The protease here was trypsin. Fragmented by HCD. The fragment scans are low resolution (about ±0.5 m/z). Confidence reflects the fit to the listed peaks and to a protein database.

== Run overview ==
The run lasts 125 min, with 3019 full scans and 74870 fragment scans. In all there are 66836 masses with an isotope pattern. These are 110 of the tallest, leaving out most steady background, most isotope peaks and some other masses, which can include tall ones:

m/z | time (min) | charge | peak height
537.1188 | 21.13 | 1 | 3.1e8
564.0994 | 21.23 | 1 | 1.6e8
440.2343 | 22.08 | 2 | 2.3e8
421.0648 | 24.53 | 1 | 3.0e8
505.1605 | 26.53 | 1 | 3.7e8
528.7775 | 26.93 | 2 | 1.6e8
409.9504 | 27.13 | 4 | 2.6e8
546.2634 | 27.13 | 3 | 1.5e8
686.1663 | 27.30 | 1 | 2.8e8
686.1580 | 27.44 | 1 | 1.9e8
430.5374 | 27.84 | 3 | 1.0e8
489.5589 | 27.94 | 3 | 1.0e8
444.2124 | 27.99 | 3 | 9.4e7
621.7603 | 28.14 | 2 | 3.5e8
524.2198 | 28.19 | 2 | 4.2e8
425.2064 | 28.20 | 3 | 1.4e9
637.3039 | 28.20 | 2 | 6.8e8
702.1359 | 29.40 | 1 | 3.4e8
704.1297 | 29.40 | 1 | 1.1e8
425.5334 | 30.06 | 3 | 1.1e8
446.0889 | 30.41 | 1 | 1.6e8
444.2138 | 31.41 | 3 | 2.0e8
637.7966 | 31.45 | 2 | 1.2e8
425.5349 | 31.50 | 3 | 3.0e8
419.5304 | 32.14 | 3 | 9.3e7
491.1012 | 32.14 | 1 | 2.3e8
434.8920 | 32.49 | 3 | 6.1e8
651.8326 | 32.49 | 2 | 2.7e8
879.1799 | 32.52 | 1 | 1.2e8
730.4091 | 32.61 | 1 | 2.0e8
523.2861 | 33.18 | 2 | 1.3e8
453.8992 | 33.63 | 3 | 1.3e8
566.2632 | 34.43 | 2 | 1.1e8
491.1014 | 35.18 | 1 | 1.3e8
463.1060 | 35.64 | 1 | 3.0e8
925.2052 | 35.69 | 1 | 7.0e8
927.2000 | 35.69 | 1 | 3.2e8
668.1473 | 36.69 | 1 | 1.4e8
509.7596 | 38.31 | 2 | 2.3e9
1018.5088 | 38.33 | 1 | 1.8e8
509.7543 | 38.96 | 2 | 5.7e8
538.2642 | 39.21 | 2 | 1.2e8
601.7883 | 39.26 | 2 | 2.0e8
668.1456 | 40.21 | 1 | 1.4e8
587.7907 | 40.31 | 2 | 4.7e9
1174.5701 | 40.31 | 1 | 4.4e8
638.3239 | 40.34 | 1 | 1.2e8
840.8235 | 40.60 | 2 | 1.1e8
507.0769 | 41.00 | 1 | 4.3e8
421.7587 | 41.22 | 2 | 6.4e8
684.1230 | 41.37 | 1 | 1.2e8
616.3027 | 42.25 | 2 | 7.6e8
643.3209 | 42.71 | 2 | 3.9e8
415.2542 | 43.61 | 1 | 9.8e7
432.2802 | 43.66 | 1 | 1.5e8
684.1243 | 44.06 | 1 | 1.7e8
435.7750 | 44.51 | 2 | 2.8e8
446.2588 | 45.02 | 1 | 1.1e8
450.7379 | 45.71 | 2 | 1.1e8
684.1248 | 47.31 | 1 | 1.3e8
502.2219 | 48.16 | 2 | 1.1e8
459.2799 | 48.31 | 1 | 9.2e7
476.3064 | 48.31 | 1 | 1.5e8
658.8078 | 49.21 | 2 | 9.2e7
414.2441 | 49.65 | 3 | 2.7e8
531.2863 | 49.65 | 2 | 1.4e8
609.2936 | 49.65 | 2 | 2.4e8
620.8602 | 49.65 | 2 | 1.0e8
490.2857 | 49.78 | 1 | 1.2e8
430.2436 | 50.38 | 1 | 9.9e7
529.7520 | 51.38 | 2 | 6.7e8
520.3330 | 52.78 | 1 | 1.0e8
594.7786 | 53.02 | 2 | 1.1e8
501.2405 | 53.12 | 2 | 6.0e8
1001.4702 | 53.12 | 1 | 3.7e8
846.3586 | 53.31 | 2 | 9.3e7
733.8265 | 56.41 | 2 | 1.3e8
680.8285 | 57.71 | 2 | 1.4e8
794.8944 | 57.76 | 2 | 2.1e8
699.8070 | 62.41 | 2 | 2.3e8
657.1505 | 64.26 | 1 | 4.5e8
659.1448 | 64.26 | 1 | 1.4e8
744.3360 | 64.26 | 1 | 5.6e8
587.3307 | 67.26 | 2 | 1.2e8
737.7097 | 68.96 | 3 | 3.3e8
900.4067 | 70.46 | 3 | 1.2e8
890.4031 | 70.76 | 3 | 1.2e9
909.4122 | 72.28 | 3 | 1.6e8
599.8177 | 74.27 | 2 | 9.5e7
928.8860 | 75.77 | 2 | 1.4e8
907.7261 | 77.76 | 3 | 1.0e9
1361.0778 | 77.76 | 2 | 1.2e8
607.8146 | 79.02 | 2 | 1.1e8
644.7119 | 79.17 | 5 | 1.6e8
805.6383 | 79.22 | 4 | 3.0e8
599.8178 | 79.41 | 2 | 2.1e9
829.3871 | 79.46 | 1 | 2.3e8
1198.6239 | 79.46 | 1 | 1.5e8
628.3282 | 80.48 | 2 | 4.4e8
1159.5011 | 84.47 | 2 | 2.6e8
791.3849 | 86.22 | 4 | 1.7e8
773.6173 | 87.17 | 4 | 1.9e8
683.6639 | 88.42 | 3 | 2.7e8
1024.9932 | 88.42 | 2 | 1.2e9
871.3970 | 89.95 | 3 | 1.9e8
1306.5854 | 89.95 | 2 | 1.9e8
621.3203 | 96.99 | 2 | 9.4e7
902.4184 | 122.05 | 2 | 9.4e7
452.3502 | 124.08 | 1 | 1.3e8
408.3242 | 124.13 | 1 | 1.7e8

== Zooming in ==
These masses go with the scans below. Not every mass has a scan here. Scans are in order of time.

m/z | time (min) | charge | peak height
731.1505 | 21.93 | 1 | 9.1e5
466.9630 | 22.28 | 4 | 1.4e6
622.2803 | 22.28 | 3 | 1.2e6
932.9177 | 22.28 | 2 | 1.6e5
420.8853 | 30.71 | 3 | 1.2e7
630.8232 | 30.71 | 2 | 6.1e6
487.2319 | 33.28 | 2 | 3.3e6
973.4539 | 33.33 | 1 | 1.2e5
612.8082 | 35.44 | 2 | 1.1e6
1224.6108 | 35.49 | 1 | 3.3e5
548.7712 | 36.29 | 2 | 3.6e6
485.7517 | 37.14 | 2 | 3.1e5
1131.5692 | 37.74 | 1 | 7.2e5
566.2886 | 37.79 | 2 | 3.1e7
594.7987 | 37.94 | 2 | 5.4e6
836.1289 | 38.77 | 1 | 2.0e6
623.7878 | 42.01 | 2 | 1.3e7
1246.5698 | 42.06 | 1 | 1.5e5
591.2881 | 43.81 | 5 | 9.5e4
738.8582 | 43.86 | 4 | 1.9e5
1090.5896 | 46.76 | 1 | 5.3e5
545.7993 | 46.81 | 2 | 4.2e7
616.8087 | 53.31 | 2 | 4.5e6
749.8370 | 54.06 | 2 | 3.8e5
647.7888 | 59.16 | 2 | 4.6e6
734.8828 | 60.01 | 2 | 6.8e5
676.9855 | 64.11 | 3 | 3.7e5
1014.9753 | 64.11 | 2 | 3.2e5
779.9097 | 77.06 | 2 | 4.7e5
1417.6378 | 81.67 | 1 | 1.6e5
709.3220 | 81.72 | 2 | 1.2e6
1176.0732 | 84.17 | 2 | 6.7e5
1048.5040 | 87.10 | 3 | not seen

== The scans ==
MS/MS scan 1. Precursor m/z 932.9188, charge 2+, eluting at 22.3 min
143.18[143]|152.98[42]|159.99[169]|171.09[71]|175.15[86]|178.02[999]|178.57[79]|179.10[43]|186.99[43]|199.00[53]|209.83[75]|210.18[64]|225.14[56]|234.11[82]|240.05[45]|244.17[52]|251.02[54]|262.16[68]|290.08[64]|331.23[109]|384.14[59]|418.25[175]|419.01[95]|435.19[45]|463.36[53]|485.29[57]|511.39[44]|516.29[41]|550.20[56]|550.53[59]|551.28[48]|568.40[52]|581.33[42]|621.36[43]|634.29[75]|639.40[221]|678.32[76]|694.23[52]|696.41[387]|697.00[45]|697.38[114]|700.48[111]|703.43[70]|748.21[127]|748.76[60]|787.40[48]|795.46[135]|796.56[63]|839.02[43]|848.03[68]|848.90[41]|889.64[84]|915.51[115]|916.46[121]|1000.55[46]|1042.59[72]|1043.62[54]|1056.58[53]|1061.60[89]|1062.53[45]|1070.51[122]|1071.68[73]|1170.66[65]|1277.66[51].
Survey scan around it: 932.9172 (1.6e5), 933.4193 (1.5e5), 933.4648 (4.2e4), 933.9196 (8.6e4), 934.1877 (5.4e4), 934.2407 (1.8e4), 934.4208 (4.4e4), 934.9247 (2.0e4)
What it could be:
#1 AVC(cam)EESQEHVGPGGGHSK, probability 0.99
Interpreted peaks:
a2: 143.18
b2: 171.09
y2: 234.11
b3: 331.23
y5: 485.29
y7-H2O: 621.36
y7: 639.40
y8-H2O: 678.32
y8: 696.41
y14^2+: 703.43
b15^2+: 748.21
b7-NH3: 787.40
y9: 795.46
y9 isotope: 796.56
y16^2+: 848.03
b8-H2O or y10-NH3: 915.51
b8-NH3: 916.46
y11: 1061.60
y11 isotope: 1062.53
b9: 1070.51
b9 isotope: 1071.68

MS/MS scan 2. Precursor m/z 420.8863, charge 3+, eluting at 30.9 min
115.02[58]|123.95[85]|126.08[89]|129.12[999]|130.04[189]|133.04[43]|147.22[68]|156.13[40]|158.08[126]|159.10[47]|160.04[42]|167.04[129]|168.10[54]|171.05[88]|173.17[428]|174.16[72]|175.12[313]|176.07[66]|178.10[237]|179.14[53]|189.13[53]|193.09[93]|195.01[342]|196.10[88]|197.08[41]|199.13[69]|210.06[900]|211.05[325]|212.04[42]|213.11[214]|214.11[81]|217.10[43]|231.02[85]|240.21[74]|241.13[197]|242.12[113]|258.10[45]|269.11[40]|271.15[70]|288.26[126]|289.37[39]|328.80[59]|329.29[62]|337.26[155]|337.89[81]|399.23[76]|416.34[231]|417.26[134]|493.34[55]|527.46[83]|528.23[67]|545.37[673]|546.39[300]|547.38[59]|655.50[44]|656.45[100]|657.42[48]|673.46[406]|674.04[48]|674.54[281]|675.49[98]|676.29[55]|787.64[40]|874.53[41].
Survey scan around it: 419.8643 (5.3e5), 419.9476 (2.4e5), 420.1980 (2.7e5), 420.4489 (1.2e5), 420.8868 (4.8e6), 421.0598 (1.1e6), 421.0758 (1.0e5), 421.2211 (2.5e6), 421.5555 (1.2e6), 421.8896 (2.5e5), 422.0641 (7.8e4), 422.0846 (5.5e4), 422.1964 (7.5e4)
What it could be:
#1 EEESLKEQLR, probability 0.99
Interpreted peaks:
y1-NH3: 158.08
y1: 175.12
b2-H2O: 241.13
y2: 288.26
y5^2+: 337.26
y3: 416.34
y4: 545.37
y4 isotope: 546.39
y5-NH3: 656.45
y5-NH3 isotope: 657.42
y5: 673.46

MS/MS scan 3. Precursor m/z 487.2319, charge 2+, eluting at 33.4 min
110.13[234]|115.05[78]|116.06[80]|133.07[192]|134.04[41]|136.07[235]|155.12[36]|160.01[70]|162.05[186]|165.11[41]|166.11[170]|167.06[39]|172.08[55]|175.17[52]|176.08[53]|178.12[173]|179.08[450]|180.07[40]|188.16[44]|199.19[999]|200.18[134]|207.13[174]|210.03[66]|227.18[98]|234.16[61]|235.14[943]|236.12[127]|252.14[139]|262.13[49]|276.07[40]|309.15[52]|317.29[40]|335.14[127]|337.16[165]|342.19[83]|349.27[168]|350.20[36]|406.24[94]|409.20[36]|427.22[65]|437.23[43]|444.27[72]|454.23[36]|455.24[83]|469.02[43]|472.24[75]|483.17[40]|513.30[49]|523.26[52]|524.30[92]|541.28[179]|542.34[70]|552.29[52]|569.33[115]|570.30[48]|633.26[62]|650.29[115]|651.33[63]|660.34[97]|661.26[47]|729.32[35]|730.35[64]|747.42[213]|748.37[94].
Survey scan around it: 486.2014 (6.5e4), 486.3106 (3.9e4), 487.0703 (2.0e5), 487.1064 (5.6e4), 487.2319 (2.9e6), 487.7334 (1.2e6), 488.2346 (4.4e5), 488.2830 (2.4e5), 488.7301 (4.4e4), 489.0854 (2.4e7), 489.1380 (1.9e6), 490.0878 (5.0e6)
What it could be:
#1 LIPHNGYC(cam), probability 0.98
Interpreted peaks:
H immonium: 110.13
Y immonium: 136.07
y1: 179.08
a2: 199.19
b2: 227.18
y2: 342.19
y4: 513.30
y5-NH3: 633.26
y5: 650.29
y5 isotope: 651.33
y6-NH3: 730.35
y6: 747.42
y6 isotope: 748.37

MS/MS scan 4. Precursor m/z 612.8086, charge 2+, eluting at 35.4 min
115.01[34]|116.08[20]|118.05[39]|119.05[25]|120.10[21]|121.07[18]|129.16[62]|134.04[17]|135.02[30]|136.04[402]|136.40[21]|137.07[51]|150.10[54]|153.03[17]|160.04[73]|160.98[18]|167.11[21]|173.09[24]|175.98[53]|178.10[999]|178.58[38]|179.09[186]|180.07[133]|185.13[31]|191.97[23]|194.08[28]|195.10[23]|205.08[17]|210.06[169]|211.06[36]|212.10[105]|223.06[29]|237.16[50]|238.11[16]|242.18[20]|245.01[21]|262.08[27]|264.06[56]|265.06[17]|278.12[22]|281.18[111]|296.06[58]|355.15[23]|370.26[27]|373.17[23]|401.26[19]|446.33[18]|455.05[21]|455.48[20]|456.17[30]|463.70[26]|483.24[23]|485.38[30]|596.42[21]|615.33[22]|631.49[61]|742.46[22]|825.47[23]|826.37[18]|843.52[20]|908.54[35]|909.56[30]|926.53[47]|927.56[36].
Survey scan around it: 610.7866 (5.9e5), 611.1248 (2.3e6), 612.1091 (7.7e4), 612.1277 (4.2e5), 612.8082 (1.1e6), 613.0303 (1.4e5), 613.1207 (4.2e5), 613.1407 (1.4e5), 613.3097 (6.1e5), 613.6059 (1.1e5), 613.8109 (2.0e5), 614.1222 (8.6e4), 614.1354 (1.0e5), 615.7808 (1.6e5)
What it could be:
#1 KIQDEQTTYV, probability 0.99
Interpreted peaks:
y1: 118.05
Y immonium: 136.04
y2: 281.18
b3: 370.26
y4: 483.24
b4: 485.38
b5-H2O: 596.42
b6: 742.46
b7-H2O: 825.47
b7: 843.52
b8-H2O: 926.53

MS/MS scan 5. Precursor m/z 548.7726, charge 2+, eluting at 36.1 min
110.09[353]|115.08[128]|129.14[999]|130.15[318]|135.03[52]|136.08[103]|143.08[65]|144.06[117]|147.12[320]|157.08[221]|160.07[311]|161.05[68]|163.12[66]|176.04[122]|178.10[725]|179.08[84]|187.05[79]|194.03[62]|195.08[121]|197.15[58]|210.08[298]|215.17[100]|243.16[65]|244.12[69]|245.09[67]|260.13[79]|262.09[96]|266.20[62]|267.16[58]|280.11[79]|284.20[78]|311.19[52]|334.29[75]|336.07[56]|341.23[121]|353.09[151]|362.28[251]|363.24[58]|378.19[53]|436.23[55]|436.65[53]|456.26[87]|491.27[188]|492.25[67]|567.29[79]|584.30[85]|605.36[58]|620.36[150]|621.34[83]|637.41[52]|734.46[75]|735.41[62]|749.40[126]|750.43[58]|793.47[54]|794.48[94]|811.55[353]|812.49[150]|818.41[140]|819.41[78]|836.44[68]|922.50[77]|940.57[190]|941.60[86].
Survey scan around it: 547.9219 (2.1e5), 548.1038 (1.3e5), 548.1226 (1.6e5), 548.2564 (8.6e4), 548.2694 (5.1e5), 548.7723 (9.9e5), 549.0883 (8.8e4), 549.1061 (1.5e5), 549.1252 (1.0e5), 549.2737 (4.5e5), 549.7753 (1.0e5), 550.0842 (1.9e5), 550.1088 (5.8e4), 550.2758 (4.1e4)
What it could be:
#1 RFSTENTNK, probability 0.99
Interpreted peaks:
a1: 129.14
y1: 147.12
y2-H2O: 243.16
y2-NH3: 244.12
y3: 362.28
y5: 605.36
y7: 793.47
b7-H2O: 818.41
b7: 836.44
y8: 940.57
y8 isotope: 941.60

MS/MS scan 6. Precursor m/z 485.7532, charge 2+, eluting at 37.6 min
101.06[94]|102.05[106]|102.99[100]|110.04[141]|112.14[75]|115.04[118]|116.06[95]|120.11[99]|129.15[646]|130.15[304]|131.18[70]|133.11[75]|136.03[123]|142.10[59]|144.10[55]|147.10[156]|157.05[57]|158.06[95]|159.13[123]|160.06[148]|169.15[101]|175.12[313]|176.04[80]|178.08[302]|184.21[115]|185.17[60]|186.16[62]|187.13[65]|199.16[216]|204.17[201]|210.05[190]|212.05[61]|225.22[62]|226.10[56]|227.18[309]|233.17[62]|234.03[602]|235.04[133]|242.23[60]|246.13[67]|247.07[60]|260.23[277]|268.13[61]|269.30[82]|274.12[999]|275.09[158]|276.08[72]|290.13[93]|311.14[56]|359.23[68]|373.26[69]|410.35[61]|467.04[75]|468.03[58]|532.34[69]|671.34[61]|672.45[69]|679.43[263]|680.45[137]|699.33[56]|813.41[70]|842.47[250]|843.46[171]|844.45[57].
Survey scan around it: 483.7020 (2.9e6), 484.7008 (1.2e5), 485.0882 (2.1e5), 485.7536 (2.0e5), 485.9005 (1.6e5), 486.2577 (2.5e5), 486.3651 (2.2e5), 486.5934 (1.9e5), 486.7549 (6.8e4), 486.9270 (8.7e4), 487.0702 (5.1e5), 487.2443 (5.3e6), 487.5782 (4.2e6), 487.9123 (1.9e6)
What it could be:
#1 KYFLEDR, probability 0.99
Interpreted peaks:
a1: 101.06
F immonium: 120.11
Y immonium: 136.03
y1-NH3: 158.06
y1: 175.12
b2-H2O: 274.12
y2: 290.13
y4: 532.34
y5: 679.43
y5 isotope: 680.45
y6: 842.47
y6 isotope: 843.46

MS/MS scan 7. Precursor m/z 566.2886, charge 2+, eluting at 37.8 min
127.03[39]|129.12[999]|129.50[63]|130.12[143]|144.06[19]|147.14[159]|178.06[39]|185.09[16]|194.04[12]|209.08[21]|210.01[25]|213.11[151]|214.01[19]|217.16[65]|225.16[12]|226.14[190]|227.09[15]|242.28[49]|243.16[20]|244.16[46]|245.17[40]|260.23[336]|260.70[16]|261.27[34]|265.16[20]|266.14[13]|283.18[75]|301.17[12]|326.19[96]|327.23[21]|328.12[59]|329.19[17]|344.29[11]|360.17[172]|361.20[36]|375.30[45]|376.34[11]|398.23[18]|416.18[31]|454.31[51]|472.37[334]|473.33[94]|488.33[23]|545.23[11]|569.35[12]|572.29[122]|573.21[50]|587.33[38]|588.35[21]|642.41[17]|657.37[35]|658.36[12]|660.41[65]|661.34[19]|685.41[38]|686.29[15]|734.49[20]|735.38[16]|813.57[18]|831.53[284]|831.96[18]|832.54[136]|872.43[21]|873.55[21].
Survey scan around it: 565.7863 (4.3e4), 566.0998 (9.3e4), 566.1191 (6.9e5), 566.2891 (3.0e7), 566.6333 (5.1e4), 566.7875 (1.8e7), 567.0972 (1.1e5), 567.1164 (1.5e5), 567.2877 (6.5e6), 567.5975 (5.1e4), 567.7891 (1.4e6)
What it could be:
#1 GDKPFDPDLK, probability 0.99
Interpreted peaks:
y1-H2O: 129.12
y1: 147.14
y2-H2O: 242.28
y2: 260.23
b3-H2O: 283.18
y3: 375.30
y3 isotope: 376.34
y4-H2O: 454.31
y4: 472.37
y4 isotope: 473.33
y5: 587.33
b6: 660.41
b6 isotope: 661.34
y6: 734.49
y7: 831.53
b8: 872.43

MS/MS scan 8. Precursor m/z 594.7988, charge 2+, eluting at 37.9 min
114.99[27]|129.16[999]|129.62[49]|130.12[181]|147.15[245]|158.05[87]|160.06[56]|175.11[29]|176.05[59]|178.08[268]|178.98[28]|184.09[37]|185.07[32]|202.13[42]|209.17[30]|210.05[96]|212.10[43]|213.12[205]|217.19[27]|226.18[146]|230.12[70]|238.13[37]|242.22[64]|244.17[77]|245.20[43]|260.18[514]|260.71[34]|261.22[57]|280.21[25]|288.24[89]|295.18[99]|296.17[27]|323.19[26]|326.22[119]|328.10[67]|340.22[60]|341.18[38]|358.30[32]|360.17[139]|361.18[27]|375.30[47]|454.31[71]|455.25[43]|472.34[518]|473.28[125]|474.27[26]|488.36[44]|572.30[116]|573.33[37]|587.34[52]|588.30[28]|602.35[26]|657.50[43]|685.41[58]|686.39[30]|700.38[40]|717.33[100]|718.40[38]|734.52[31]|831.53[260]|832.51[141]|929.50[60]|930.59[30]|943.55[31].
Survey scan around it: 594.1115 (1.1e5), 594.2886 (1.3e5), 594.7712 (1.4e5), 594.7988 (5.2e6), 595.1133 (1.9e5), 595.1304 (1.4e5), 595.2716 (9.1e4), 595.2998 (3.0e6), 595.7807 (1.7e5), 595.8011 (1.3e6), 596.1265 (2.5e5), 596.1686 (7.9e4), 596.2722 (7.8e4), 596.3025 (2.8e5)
What it could be:
#1 GD(cam)KPFDPDLK, probability 0.40
#2 (cam)-GDKPFDPDLK, probability 0.40
Interpreted peaks (top candidate):
y1-H2O: 129.16
y1: 147.15
a2: 202.13
b2-H2O: 212.10
b2-NH3: 213.12
b2: 230.12
y2-H2O: 242.22
y2: 260.18
b3-H2O: 340.22
y3: 375.30
y4-H2O: 454.31
y4: 472.34
y4 isotope: 473.28
y5: 587.34
b5: 602.35
b6-NH3: 700.38
b6: 717.33
b6 isotope: 718.40
y6: 734.52
y7: 831.53
y7 isotope: 832.51
b8: 929.50
b8 isotope: 930.59

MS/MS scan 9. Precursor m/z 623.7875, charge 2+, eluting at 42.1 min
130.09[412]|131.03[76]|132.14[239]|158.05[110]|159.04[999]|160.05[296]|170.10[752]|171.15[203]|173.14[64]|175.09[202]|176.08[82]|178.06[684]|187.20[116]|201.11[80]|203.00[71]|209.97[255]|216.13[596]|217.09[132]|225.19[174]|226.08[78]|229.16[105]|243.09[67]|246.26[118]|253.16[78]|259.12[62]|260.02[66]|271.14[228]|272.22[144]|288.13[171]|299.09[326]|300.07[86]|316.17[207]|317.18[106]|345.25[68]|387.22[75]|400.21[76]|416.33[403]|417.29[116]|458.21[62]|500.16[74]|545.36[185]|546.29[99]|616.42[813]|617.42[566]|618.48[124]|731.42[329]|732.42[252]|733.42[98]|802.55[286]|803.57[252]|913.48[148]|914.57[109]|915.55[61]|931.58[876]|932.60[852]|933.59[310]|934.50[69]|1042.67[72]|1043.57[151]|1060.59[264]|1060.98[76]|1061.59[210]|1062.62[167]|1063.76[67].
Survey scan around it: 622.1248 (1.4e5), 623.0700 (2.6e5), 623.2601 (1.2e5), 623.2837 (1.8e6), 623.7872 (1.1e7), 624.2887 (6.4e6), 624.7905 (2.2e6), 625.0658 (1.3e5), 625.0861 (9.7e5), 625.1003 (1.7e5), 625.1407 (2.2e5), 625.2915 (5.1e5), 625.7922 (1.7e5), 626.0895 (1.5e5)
What it could be:
#1 WEEADAEAVAR, probability 0.99
Interpreted peaks:
y1: 175.09
y2-NH3: 229.16
y2: 246.26
a2: 288.13
b2: 316.17
y3: 345.25
y4: 416.33
y5: 545.36
y6: 616.42
y7: 731.42
y8: 802.55
y9-H2O: 913.48
y9-H2O isotope: 914.57
y9: 931.58
y10-H2O: 1042.67
y10-NH3: 1043.57
y10: 1060.59

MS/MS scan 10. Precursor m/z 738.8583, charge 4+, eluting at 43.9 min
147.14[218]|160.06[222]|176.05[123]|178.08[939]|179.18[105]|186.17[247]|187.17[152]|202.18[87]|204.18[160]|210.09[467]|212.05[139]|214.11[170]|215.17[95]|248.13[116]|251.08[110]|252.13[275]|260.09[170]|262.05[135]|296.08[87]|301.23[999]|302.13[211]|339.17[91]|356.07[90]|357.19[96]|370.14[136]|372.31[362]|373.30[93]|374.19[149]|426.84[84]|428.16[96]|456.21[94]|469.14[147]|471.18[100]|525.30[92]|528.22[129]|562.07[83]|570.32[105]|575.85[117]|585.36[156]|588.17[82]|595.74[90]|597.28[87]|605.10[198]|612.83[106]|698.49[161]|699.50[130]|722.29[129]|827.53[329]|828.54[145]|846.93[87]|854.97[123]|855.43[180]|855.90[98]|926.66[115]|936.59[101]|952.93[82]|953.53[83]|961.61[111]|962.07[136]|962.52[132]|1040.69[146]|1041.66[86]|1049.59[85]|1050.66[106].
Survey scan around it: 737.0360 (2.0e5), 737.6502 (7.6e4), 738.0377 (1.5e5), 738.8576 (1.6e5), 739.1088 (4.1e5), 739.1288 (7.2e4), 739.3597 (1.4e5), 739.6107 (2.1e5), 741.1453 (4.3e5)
What it could be:
#1 NHKEEM(cam)SQLTGQNSGDVNVEINVAPGK, probability 0.35
#2 NHKE(cam)EMSQLTGQNSGDVNVEINVAPGK, probability 0.10
#3 NHKEE(cam)MSQLTGQNSGDVNVEINVAPGK, probability 0.10
#4 NHK(cam)EEMSQLTGQNSGDVNVEINVAPGK, probability 0.05
Interpreted peaks (top candidate):
y1: 147.14
y2-H2O: 186.17
y2: 204.18
b2: 252.13
y3: 301.23
y4: 372.31
y4 isotope: 373.30
y11^2+: 570.32
y6: 585.36
y7: 698.49
y8: 827.53
y8 isotope: 828.54
y9: 926.66
y10: 1040.69
y10 isotope: 1041.66

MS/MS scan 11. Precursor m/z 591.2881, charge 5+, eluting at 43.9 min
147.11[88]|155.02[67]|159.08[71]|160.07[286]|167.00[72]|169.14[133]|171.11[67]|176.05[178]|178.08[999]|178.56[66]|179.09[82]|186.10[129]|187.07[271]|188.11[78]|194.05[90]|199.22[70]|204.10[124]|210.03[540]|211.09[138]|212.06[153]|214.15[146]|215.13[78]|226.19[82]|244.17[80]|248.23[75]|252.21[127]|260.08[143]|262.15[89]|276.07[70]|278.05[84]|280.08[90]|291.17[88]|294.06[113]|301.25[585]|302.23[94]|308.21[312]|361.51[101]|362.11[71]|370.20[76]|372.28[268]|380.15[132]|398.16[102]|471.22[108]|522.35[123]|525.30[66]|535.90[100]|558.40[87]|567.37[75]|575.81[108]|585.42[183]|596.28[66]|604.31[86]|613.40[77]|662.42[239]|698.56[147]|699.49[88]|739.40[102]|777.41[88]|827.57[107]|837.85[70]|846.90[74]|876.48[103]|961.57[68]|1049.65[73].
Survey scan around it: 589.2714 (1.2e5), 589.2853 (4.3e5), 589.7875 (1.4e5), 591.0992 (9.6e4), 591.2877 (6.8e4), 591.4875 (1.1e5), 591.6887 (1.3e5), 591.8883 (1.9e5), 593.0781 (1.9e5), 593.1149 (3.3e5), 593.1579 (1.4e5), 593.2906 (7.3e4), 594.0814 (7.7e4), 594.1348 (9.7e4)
What it could be:
#1 NHKEEM(cam)SQLTGQNSGDVNVEINVAPGK, probability 0.35
#2 NHKE(cam)EMSQLTGQNSGDVNVEINVAPGK, probability 0.10
#3 NHKEE(cam)MSQLTGQNSGDVNVEINVAPGK, probability 0.10
#4 NHKEEMSQLTGQNSGD(cam)VNVEINVAPGK, probability 0.05
Interpreted peaks (top candidate):
y1: 147.11
y2-H2O: 186.10
y2-NH3 or y4^2+: 187.07
y2: 204.10
b2: 252.21
y3: 301.25
b3-H2O: 362.11
y4: 372.28
b3: 380.15
y5: 471.22
y6: 585.42
y7: 698.56
y7 isotope: 699.49
y8: 827.57

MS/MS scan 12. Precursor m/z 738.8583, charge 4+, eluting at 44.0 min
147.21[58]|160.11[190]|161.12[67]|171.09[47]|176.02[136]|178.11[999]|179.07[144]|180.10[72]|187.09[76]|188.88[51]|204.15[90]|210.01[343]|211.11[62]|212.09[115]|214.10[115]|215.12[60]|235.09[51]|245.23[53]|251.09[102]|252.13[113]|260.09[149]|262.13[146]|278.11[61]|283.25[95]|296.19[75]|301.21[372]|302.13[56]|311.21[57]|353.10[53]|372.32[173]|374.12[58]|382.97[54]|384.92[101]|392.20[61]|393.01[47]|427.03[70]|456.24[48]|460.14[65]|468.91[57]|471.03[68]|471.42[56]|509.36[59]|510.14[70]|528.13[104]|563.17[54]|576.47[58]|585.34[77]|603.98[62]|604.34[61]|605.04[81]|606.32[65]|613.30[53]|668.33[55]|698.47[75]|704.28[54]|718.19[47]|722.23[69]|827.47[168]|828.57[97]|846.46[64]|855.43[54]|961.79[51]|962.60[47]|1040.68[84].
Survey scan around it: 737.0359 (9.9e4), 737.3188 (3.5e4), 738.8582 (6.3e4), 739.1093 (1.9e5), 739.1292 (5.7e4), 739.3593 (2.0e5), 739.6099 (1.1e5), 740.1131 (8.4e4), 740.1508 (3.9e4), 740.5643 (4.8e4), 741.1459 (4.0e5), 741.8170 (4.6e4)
What it could be:
#1 NHKEEM(cam)SQLTGQNSGDVNVEINVAPGK, probability 0.20
#2 NHKEEMSQLTGQNSGD(cam)VNVEINVAPGK, probability 0.10
#3 NHKEE(cam)MSQLTGQNSGDVNVEINVAPGK, probability 0.05
Interpreted peaks (top candidate):
y1: 147.21
y2: 204.15
b2-NH3: 235.09
b2: 252.13
y3-H2O: 283.25
y3: 301.21
y4: 372.32
y5: 471.42
b4: 509.36
y6: 585.34
y7: 698.47
y8: 827.47
y8 isotope: 828.57
y10: 1040.68

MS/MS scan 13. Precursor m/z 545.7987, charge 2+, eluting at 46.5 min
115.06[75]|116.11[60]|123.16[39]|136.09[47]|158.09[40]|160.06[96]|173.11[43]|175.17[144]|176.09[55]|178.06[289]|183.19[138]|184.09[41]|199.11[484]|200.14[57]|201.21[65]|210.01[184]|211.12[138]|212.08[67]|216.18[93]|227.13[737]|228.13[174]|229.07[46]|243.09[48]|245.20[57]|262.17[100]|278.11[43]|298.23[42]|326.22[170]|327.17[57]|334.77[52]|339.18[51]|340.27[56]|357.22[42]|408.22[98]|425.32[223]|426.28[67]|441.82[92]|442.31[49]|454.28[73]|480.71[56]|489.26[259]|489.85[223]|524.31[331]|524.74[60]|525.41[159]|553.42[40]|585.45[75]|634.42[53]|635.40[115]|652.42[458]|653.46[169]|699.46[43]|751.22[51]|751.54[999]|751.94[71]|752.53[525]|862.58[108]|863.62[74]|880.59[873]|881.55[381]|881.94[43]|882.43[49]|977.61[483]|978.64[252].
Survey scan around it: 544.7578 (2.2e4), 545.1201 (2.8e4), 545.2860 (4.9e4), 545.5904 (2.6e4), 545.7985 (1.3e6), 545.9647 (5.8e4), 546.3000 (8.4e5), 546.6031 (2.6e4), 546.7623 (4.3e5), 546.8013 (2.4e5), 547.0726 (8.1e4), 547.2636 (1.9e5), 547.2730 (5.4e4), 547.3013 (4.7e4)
What it could be:
#1 IPEVQVYSR, probability 0.99
Interpreted peaks:
Y immonium: 136.09
y1-NH3: 158.09
y1: 175.17
a2: 183.19
y2-NH3: 245.20
y2: 262.17
b3: 340.27
y3-NH3: 408.22
y3: 425.32
y3 isotope: 426.28
y8^2+: 489.26
y4: 524.31
y5-H2O: 634.42
y5-NH3: 635.40
y5: 652.42
y5 isotope: 653.46
y6: 751.54
y7-H2O: 862.58
y7-H2O isotope: 863.62
y7: 880.59
y7 isotope: 881.55
y8: 977.61
y8 isotope: 978.64

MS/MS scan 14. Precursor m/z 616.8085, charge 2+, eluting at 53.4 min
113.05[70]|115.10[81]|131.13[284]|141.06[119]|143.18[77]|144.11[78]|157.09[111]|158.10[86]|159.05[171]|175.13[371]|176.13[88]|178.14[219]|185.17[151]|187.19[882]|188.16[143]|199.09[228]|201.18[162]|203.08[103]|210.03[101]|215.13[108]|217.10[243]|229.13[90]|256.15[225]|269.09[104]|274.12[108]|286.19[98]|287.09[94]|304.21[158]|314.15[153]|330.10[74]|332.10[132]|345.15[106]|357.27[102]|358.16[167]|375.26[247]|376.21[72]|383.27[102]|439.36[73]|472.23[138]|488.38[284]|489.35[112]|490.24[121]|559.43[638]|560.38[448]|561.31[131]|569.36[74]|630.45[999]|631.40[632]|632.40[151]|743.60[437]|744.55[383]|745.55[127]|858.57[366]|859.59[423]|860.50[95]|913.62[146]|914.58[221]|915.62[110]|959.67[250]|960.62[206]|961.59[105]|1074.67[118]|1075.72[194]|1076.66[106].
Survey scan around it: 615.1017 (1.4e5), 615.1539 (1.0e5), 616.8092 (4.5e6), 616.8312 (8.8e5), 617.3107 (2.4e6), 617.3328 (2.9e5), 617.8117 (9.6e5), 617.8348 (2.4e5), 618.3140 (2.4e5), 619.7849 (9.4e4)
What it could be:
#1 ASDTDLAALAER, probability 0.99
Interpreted peaks:
a2: 131.13
b2-H2O: 141.06
b2: 159.05
y1: 175.13
b3-H2O: 256.15
b3: 274.12
y2-H2O: 286.19
y2: 304.21
b4-H2O or y3-H2O: 357.27
b4 or y3: 375.26
b5-H2O: 472.23
y4: 488.38
y4 isotope: 489.35
b5: 490.24
y5: 559.43
y6: 630.45
y7: 743.60
y8: 858.57
y9: 959.67
y10: 1074.67

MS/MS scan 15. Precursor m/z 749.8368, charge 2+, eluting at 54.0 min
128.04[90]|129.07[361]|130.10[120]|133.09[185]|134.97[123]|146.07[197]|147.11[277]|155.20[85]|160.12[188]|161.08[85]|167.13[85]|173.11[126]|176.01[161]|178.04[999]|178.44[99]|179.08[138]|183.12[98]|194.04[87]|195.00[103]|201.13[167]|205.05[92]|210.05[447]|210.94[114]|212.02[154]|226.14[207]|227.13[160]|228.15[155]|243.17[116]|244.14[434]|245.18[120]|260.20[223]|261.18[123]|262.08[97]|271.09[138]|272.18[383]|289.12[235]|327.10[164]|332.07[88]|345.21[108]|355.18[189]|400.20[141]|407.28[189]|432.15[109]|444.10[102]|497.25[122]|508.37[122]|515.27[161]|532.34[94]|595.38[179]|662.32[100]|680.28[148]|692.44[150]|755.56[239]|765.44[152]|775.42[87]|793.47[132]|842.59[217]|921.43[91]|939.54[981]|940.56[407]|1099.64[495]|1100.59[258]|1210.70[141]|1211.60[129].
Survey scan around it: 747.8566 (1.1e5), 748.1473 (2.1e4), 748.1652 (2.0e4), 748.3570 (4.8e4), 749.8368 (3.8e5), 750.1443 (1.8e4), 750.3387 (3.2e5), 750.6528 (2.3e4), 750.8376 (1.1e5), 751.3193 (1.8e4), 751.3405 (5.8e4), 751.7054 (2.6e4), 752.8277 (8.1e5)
What it could be:
#1 N(deam)GVQC(cam)PSC(cam)STFLK, probability 0.98
Interpreted peaks:
y1-H2O: 129.07
y1: 147.11
b2: 173.11
y2-NH3: 243.17
a3: 244.14
y2: 260.20
b3: 272.18
b4: 400.20
y3: 407.28
y4: 508.37
a5: 532.34
y5: 595.38
y12^2+: 692.44
y6: 755.56
y7: 842.59
y8: 939.54
y8 isotope: 940.56
y9: 1099.64
y9 isotope: 1100.59

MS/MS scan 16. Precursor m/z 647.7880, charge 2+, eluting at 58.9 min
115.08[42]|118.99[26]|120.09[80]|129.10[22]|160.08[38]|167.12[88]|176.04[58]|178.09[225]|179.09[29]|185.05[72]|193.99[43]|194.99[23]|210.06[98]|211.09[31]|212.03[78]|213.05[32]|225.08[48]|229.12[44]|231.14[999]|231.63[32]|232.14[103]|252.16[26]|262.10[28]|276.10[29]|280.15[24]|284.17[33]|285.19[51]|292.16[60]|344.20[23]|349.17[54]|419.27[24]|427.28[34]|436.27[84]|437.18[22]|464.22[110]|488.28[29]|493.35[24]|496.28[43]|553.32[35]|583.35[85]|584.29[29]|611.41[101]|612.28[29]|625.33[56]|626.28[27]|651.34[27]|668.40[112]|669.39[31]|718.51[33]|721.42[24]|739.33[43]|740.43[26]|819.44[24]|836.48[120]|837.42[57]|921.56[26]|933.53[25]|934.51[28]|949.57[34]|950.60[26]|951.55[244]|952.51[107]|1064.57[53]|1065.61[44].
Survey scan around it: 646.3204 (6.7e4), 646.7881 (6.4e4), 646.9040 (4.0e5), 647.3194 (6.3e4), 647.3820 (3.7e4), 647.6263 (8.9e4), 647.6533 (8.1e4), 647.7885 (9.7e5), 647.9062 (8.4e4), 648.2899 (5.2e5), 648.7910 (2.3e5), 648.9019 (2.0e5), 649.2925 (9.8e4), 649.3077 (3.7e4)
What it could be:
#1 DPNHFGPADLPD, probability 0.99
Interpreted peaks:
F immonium: 120.09
a2: 185.05
y2: 231.14
y3: 344.20
a4: 436.27
b4: 464.22
a5: 583.35
b5: 611.41
b5 isotope: 612.28
b6-NH3: 651.34
b6: 668.40
b6 isotope: 669.39
b8-NH3: 819.44
b8: 836.48
b8 isotope: 837.42
b9-H2O: 933.53
b9-NH3: 934.51
b9: 951.55
b9 isotope: 952.51

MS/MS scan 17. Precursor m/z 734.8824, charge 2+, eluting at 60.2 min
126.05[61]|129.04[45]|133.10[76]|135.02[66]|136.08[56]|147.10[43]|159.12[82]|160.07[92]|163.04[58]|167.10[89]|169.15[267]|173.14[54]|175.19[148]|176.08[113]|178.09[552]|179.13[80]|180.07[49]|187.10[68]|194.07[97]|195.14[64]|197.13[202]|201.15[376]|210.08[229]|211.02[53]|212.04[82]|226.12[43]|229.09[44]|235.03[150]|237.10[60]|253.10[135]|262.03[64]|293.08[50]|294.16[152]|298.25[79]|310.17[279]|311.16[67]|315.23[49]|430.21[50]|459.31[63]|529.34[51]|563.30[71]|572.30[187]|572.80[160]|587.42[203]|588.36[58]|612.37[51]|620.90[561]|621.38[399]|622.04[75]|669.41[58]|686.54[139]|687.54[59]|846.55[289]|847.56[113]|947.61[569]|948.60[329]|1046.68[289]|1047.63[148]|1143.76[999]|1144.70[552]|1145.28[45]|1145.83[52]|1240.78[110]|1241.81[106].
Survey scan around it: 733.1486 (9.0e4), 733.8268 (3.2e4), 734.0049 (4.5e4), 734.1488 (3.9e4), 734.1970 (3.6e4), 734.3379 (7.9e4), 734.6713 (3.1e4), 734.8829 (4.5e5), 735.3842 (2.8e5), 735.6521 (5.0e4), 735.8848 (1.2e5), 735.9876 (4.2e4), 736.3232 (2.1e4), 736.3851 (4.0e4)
What it could be:
#1 DIPPVTC(cam)VQNGLR, probability 0.99
Interpreted peaks:
y1: 175.19
a2: 201.15
b2: 229.09
a3: 298.25
y4: 459.31
y10^2+: 572.30
y5: 587.42
y5 isotope: 588.36
y11^2+: 620.90
y6-NH3: 669.41
y6: 686.54
y6 isotope: 687.54
y7: 846.55
y7 isotope: 847.56
y8: 947.61
y8 isotope: 948.60
y9: 1046.68
y9 isotope: 1047.63
y10: 1143.76
y10 isotope: 1144.70
y11: 1240.78
y11 isotope: 1241.81

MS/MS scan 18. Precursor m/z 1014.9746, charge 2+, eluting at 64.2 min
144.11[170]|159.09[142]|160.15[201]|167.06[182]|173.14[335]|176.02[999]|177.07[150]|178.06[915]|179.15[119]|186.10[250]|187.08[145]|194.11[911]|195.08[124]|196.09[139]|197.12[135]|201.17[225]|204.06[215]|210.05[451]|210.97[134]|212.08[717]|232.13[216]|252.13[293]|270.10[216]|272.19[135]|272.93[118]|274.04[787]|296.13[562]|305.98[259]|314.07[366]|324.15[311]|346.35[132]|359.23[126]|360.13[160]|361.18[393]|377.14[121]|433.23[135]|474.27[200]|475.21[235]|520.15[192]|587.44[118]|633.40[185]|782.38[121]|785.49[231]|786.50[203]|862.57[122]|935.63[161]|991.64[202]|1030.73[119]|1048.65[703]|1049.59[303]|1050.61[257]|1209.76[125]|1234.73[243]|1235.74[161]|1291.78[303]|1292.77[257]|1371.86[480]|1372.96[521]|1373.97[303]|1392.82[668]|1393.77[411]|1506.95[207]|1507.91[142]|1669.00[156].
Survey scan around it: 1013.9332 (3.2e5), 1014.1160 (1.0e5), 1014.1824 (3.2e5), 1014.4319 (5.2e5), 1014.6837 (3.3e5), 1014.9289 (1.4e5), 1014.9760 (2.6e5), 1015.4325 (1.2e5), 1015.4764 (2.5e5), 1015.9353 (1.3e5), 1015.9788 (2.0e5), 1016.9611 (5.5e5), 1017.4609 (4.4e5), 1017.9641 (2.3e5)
What it could be:
#1 TVC(cam)YITGWGETQGTSGVGR, probability 0.99
Interpreted peaks:
W immonium: 159.09
a2: 173.14
b2: 201.17
y2: 232.13
b3: 361.18
y7: 633.40
y9: 862.57
y10: 991.64
y11: 1048.65
y11 isotope: 1049.59
y12: 1234.73
y12 isotope: 1235.74
y13: 1291.78
y13 isotope: 1292.77
y14: 1392.82
y14 isotope: 1393.77
y16: 1669.00

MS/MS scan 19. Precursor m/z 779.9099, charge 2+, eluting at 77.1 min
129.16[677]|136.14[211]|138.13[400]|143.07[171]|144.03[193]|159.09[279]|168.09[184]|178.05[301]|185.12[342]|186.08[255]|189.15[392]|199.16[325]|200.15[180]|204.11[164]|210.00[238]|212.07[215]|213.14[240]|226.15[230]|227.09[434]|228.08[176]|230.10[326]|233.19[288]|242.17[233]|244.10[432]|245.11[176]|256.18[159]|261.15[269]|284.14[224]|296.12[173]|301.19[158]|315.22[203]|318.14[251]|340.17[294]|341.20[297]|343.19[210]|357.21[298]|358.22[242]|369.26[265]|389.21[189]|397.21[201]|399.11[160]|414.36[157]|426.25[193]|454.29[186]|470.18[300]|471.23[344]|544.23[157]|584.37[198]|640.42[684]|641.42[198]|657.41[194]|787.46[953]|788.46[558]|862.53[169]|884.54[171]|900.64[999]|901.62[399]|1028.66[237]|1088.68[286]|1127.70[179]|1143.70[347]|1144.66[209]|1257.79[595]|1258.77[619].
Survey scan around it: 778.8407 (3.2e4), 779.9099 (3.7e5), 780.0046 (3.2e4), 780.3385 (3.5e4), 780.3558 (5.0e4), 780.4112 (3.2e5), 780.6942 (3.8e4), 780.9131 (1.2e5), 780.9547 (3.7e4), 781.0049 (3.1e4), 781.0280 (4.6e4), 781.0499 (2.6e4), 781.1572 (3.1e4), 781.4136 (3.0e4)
What it could be:
#1 KDPEGLFLQDNIVA, probability 0.99
Interpreted peaks:
y2: 189.15
b2-H2O: 226.15
b2-NH3: 227.09
b2: 244.10
y3-H2O: 284.14
b3: 341.20
b4: 470.18
b6: 640.42
b6 isotope: 641.42
b7: 787.46
b7 isotope: 788.46
b8: 900.64
b8 isotope: 901.62
b9: 1028.66
b10: 1143.70
b10 isotope: 1144.66
b11: 1257.79

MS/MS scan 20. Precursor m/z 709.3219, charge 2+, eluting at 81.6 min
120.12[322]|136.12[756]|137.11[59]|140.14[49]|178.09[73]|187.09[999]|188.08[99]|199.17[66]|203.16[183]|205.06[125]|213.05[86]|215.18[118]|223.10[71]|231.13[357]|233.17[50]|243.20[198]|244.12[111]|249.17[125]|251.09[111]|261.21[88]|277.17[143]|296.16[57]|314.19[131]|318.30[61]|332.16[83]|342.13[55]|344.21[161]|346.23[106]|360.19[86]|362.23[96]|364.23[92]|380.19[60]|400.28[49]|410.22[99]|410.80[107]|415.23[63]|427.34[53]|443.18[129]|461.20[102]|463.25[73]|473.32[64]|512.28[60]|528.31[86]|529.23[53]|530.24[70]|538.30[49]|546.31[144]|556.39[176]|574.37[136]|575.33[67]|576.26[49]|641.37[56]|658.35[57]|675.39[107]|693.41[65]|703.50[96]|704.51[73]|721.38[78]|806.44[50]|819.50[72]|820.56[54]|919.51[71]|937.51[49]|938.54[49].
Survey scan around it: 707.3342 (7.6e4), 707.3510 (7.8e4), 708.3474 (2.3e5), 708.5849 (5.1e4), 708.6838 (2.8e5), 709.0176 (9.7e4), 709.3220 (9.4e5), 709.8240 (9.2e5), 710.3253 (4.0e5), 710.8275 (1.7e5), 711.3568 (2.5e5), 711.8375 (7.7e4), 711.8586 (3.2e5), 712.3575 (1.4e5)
What it could be:
#1 TETELFESYIEG, probability 0.99
Interpreted peaks:
F immonium: 120.12
Y immonium: 136.12
y2-H2O: 187.09
a2: 203.16
y2: 205.06
b2-H2O: 213.05
b2: 231.13
b3-H2O: 314.19
y3: 318.30
b3: 332.16
b4-H2O: 443.18
b4: 461.20
y4-H2O: 463.25
a5: 546.31
b5-H2O: 556.39
b5: 574.37
b5 isotope: 575.33
a6: 693.41
b6: 721.38
b8-H2O: 919.51
b8: 937.51

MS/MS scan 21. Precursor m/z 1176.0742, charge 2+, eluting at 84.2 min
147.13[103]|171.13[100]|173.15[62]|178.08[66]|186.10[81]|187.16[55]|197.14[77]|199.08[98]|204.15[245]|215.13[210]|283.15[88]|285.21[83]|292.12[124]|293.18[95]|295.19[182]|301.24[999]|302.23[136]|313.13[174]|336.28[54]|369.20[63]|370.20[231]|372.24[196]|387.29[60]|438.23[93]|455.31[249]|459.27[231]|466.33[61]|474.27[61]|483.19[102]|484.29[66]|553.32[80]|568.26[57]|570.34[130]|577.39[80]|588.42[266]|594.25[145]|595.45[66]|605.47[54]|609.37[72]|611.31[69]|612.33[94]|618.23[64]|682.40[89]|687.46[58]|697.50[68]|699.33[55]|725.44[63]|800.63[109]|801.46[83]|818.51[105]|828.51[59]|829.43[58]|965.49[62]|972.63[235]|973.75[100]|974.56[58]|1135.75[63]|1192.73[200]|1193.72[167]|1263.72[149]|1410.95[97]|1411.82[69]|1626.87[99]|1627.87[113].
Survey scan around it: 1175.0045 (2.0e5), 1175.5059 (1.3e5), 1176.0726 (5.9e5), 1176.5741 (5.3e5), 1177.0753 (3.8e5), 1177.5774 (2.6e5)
What it could be:
#1 EIPTNGLSEFAGYGDLVESAPGK, probability 0.99
Interpreted peaks:
y1: 147.13
y2-H2O: 186.10
y2: 204.15
a2: 215.13
y3-H2O: 283.15
y3: 301.24
y4: 372.24
y5: 459.27
y11^2+: 568.26
y6-H2O: 570.34
y6: 588.42
b6-H2O: 594.25
b6: 612.33
y7: 687.46
a7: 697.50
b7: 725.44
y8: 800.63
y10: 972.63
y10 isotope: 973.75
y11: 1135.75
y12: 1192.73
y12 isotope: 1193.72
y13: 1263.72
y14: 1410.95
y14 isotope: 1411.82
y16: 1626.87
y16 isotope: 1627.87

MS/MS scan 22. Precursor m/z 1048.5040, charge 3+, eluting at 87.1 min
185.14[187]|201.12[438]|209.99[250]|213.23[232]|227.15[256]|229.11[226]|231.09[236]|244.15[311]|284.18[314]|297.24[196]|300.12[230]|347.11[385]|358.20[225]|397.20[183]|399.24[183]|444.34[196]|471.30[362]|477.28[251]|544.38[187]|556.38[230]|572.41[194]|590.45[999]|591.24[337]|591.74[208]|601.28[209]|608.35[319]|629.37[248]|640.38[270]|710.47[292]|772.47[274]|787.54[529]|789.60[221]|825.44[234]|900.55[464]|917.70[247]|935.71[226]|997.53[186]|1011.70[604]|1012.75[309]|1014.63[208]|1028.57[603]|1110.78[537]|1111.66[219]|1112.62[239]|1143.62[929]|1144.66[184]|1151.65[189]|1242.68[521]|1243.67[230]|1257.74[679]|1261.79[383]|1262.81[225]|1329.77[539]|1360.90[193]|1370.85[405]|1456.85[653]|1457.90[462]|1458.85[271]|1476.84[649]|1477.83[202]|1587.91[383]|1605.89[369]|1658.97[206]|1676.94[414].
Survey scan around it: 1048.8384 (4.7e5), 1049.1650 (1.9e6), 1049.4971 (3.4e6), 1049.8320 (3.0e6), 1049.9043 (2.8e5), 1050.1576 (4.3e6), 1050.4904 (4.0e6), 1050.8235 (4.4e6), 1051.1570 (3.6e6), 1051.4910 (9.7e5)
What it could be:
#1 VRLLNNWDVC(cam)ADMVGTFTDTEDPAKFK at M+1, probability 0.85
Interpreted peaks:
b3^2+: 185.14
y5-H2O: 572.41
y5: 590.45
b6: 710.47
y8-H2O: 917.70
y8: 935.71
b8: 1011.70
b8 isotope: 1012.75
b9: 1110.78
b9 isotope: 1111.66
y10: 1151.65
y13 or b12: 1456.85
b13: 1587.91

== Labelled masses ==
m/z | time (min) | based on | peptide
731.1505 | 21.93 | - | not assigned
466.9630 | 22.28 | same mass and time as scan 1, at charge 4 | AVC(cam)EESQEHVGPGGGHSK
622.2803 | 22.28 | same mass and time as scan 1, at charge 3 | AVC(cam)EESQEHVGPGGGHSK
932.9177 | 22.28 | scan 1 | AVC(cam)EESQEHVGPGGGHSK
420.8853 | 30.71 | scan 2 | EEESLKEQLR
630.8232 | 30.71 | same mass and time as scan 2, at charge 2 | EEESLKEQLR
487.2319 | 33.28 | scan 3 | LIPHNGYC(cam)
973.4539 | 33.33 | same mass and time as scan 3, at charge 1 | LIPHNGYC(cam)
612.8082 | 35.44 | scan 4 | KIQDEQTTYV
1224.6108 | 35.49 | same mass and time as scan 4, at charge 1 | KIQDEQTTYV
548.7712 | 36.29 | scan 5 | RFSTENTNK
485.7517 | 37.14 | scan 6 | KYFLEDR
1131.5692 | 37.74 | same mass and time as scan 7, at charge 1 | GDKPFDPDLK
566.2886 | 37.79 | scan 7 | GDKPFDPDLK
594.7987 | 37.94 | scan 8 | GD(cam)KPFDPDLK (only a guess)
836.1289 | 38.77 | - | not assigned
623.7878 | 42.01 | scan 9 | WEEADAEAVAR
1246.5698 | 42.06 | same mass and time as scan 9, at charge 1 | WEEADAEAVAR
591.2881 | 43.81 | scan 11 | NHKEEM(cam)SQLTGQNSGDVNVEINVAPGK (only a guess)
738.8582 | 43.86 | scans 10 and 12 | NHKEEM(cam)SQLTGQNSGDVNVEINVAPGK (only a guess)
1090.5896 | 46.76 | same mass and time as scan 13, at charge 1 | IPEVQVYSR
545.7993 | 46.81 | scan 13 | IPEVQVYSR
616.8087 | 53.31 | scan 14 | ASDTDLAALAER
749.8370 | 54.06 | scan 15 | N(deam)GVQC(cam)PSC(cam)STFLK
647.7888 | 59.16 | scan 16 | DPNHFGPADLPD
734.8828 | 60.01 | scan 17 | DIPPVTC(cam)VQNGLR
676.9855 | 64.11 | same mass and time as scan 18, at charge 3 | TVC(cam)YITGWGETQGTSGVGR
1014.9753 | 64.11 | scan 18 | TVC(cam)YITGWGETQGTSGVGR
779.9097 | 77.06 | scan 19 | KDPEGLFLQDNIVA
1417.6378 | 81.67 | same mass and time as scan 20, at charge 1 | TETELFESYIEG
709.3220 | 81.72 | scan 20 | TETELFESYIEG
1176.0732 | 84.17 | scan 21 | EIPTNGLSEFAGYGDLVESAPGK
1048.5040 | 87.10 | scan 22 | VRLLNNWDVC(cam)ADMVGTFTDTEDPAKFK at M+1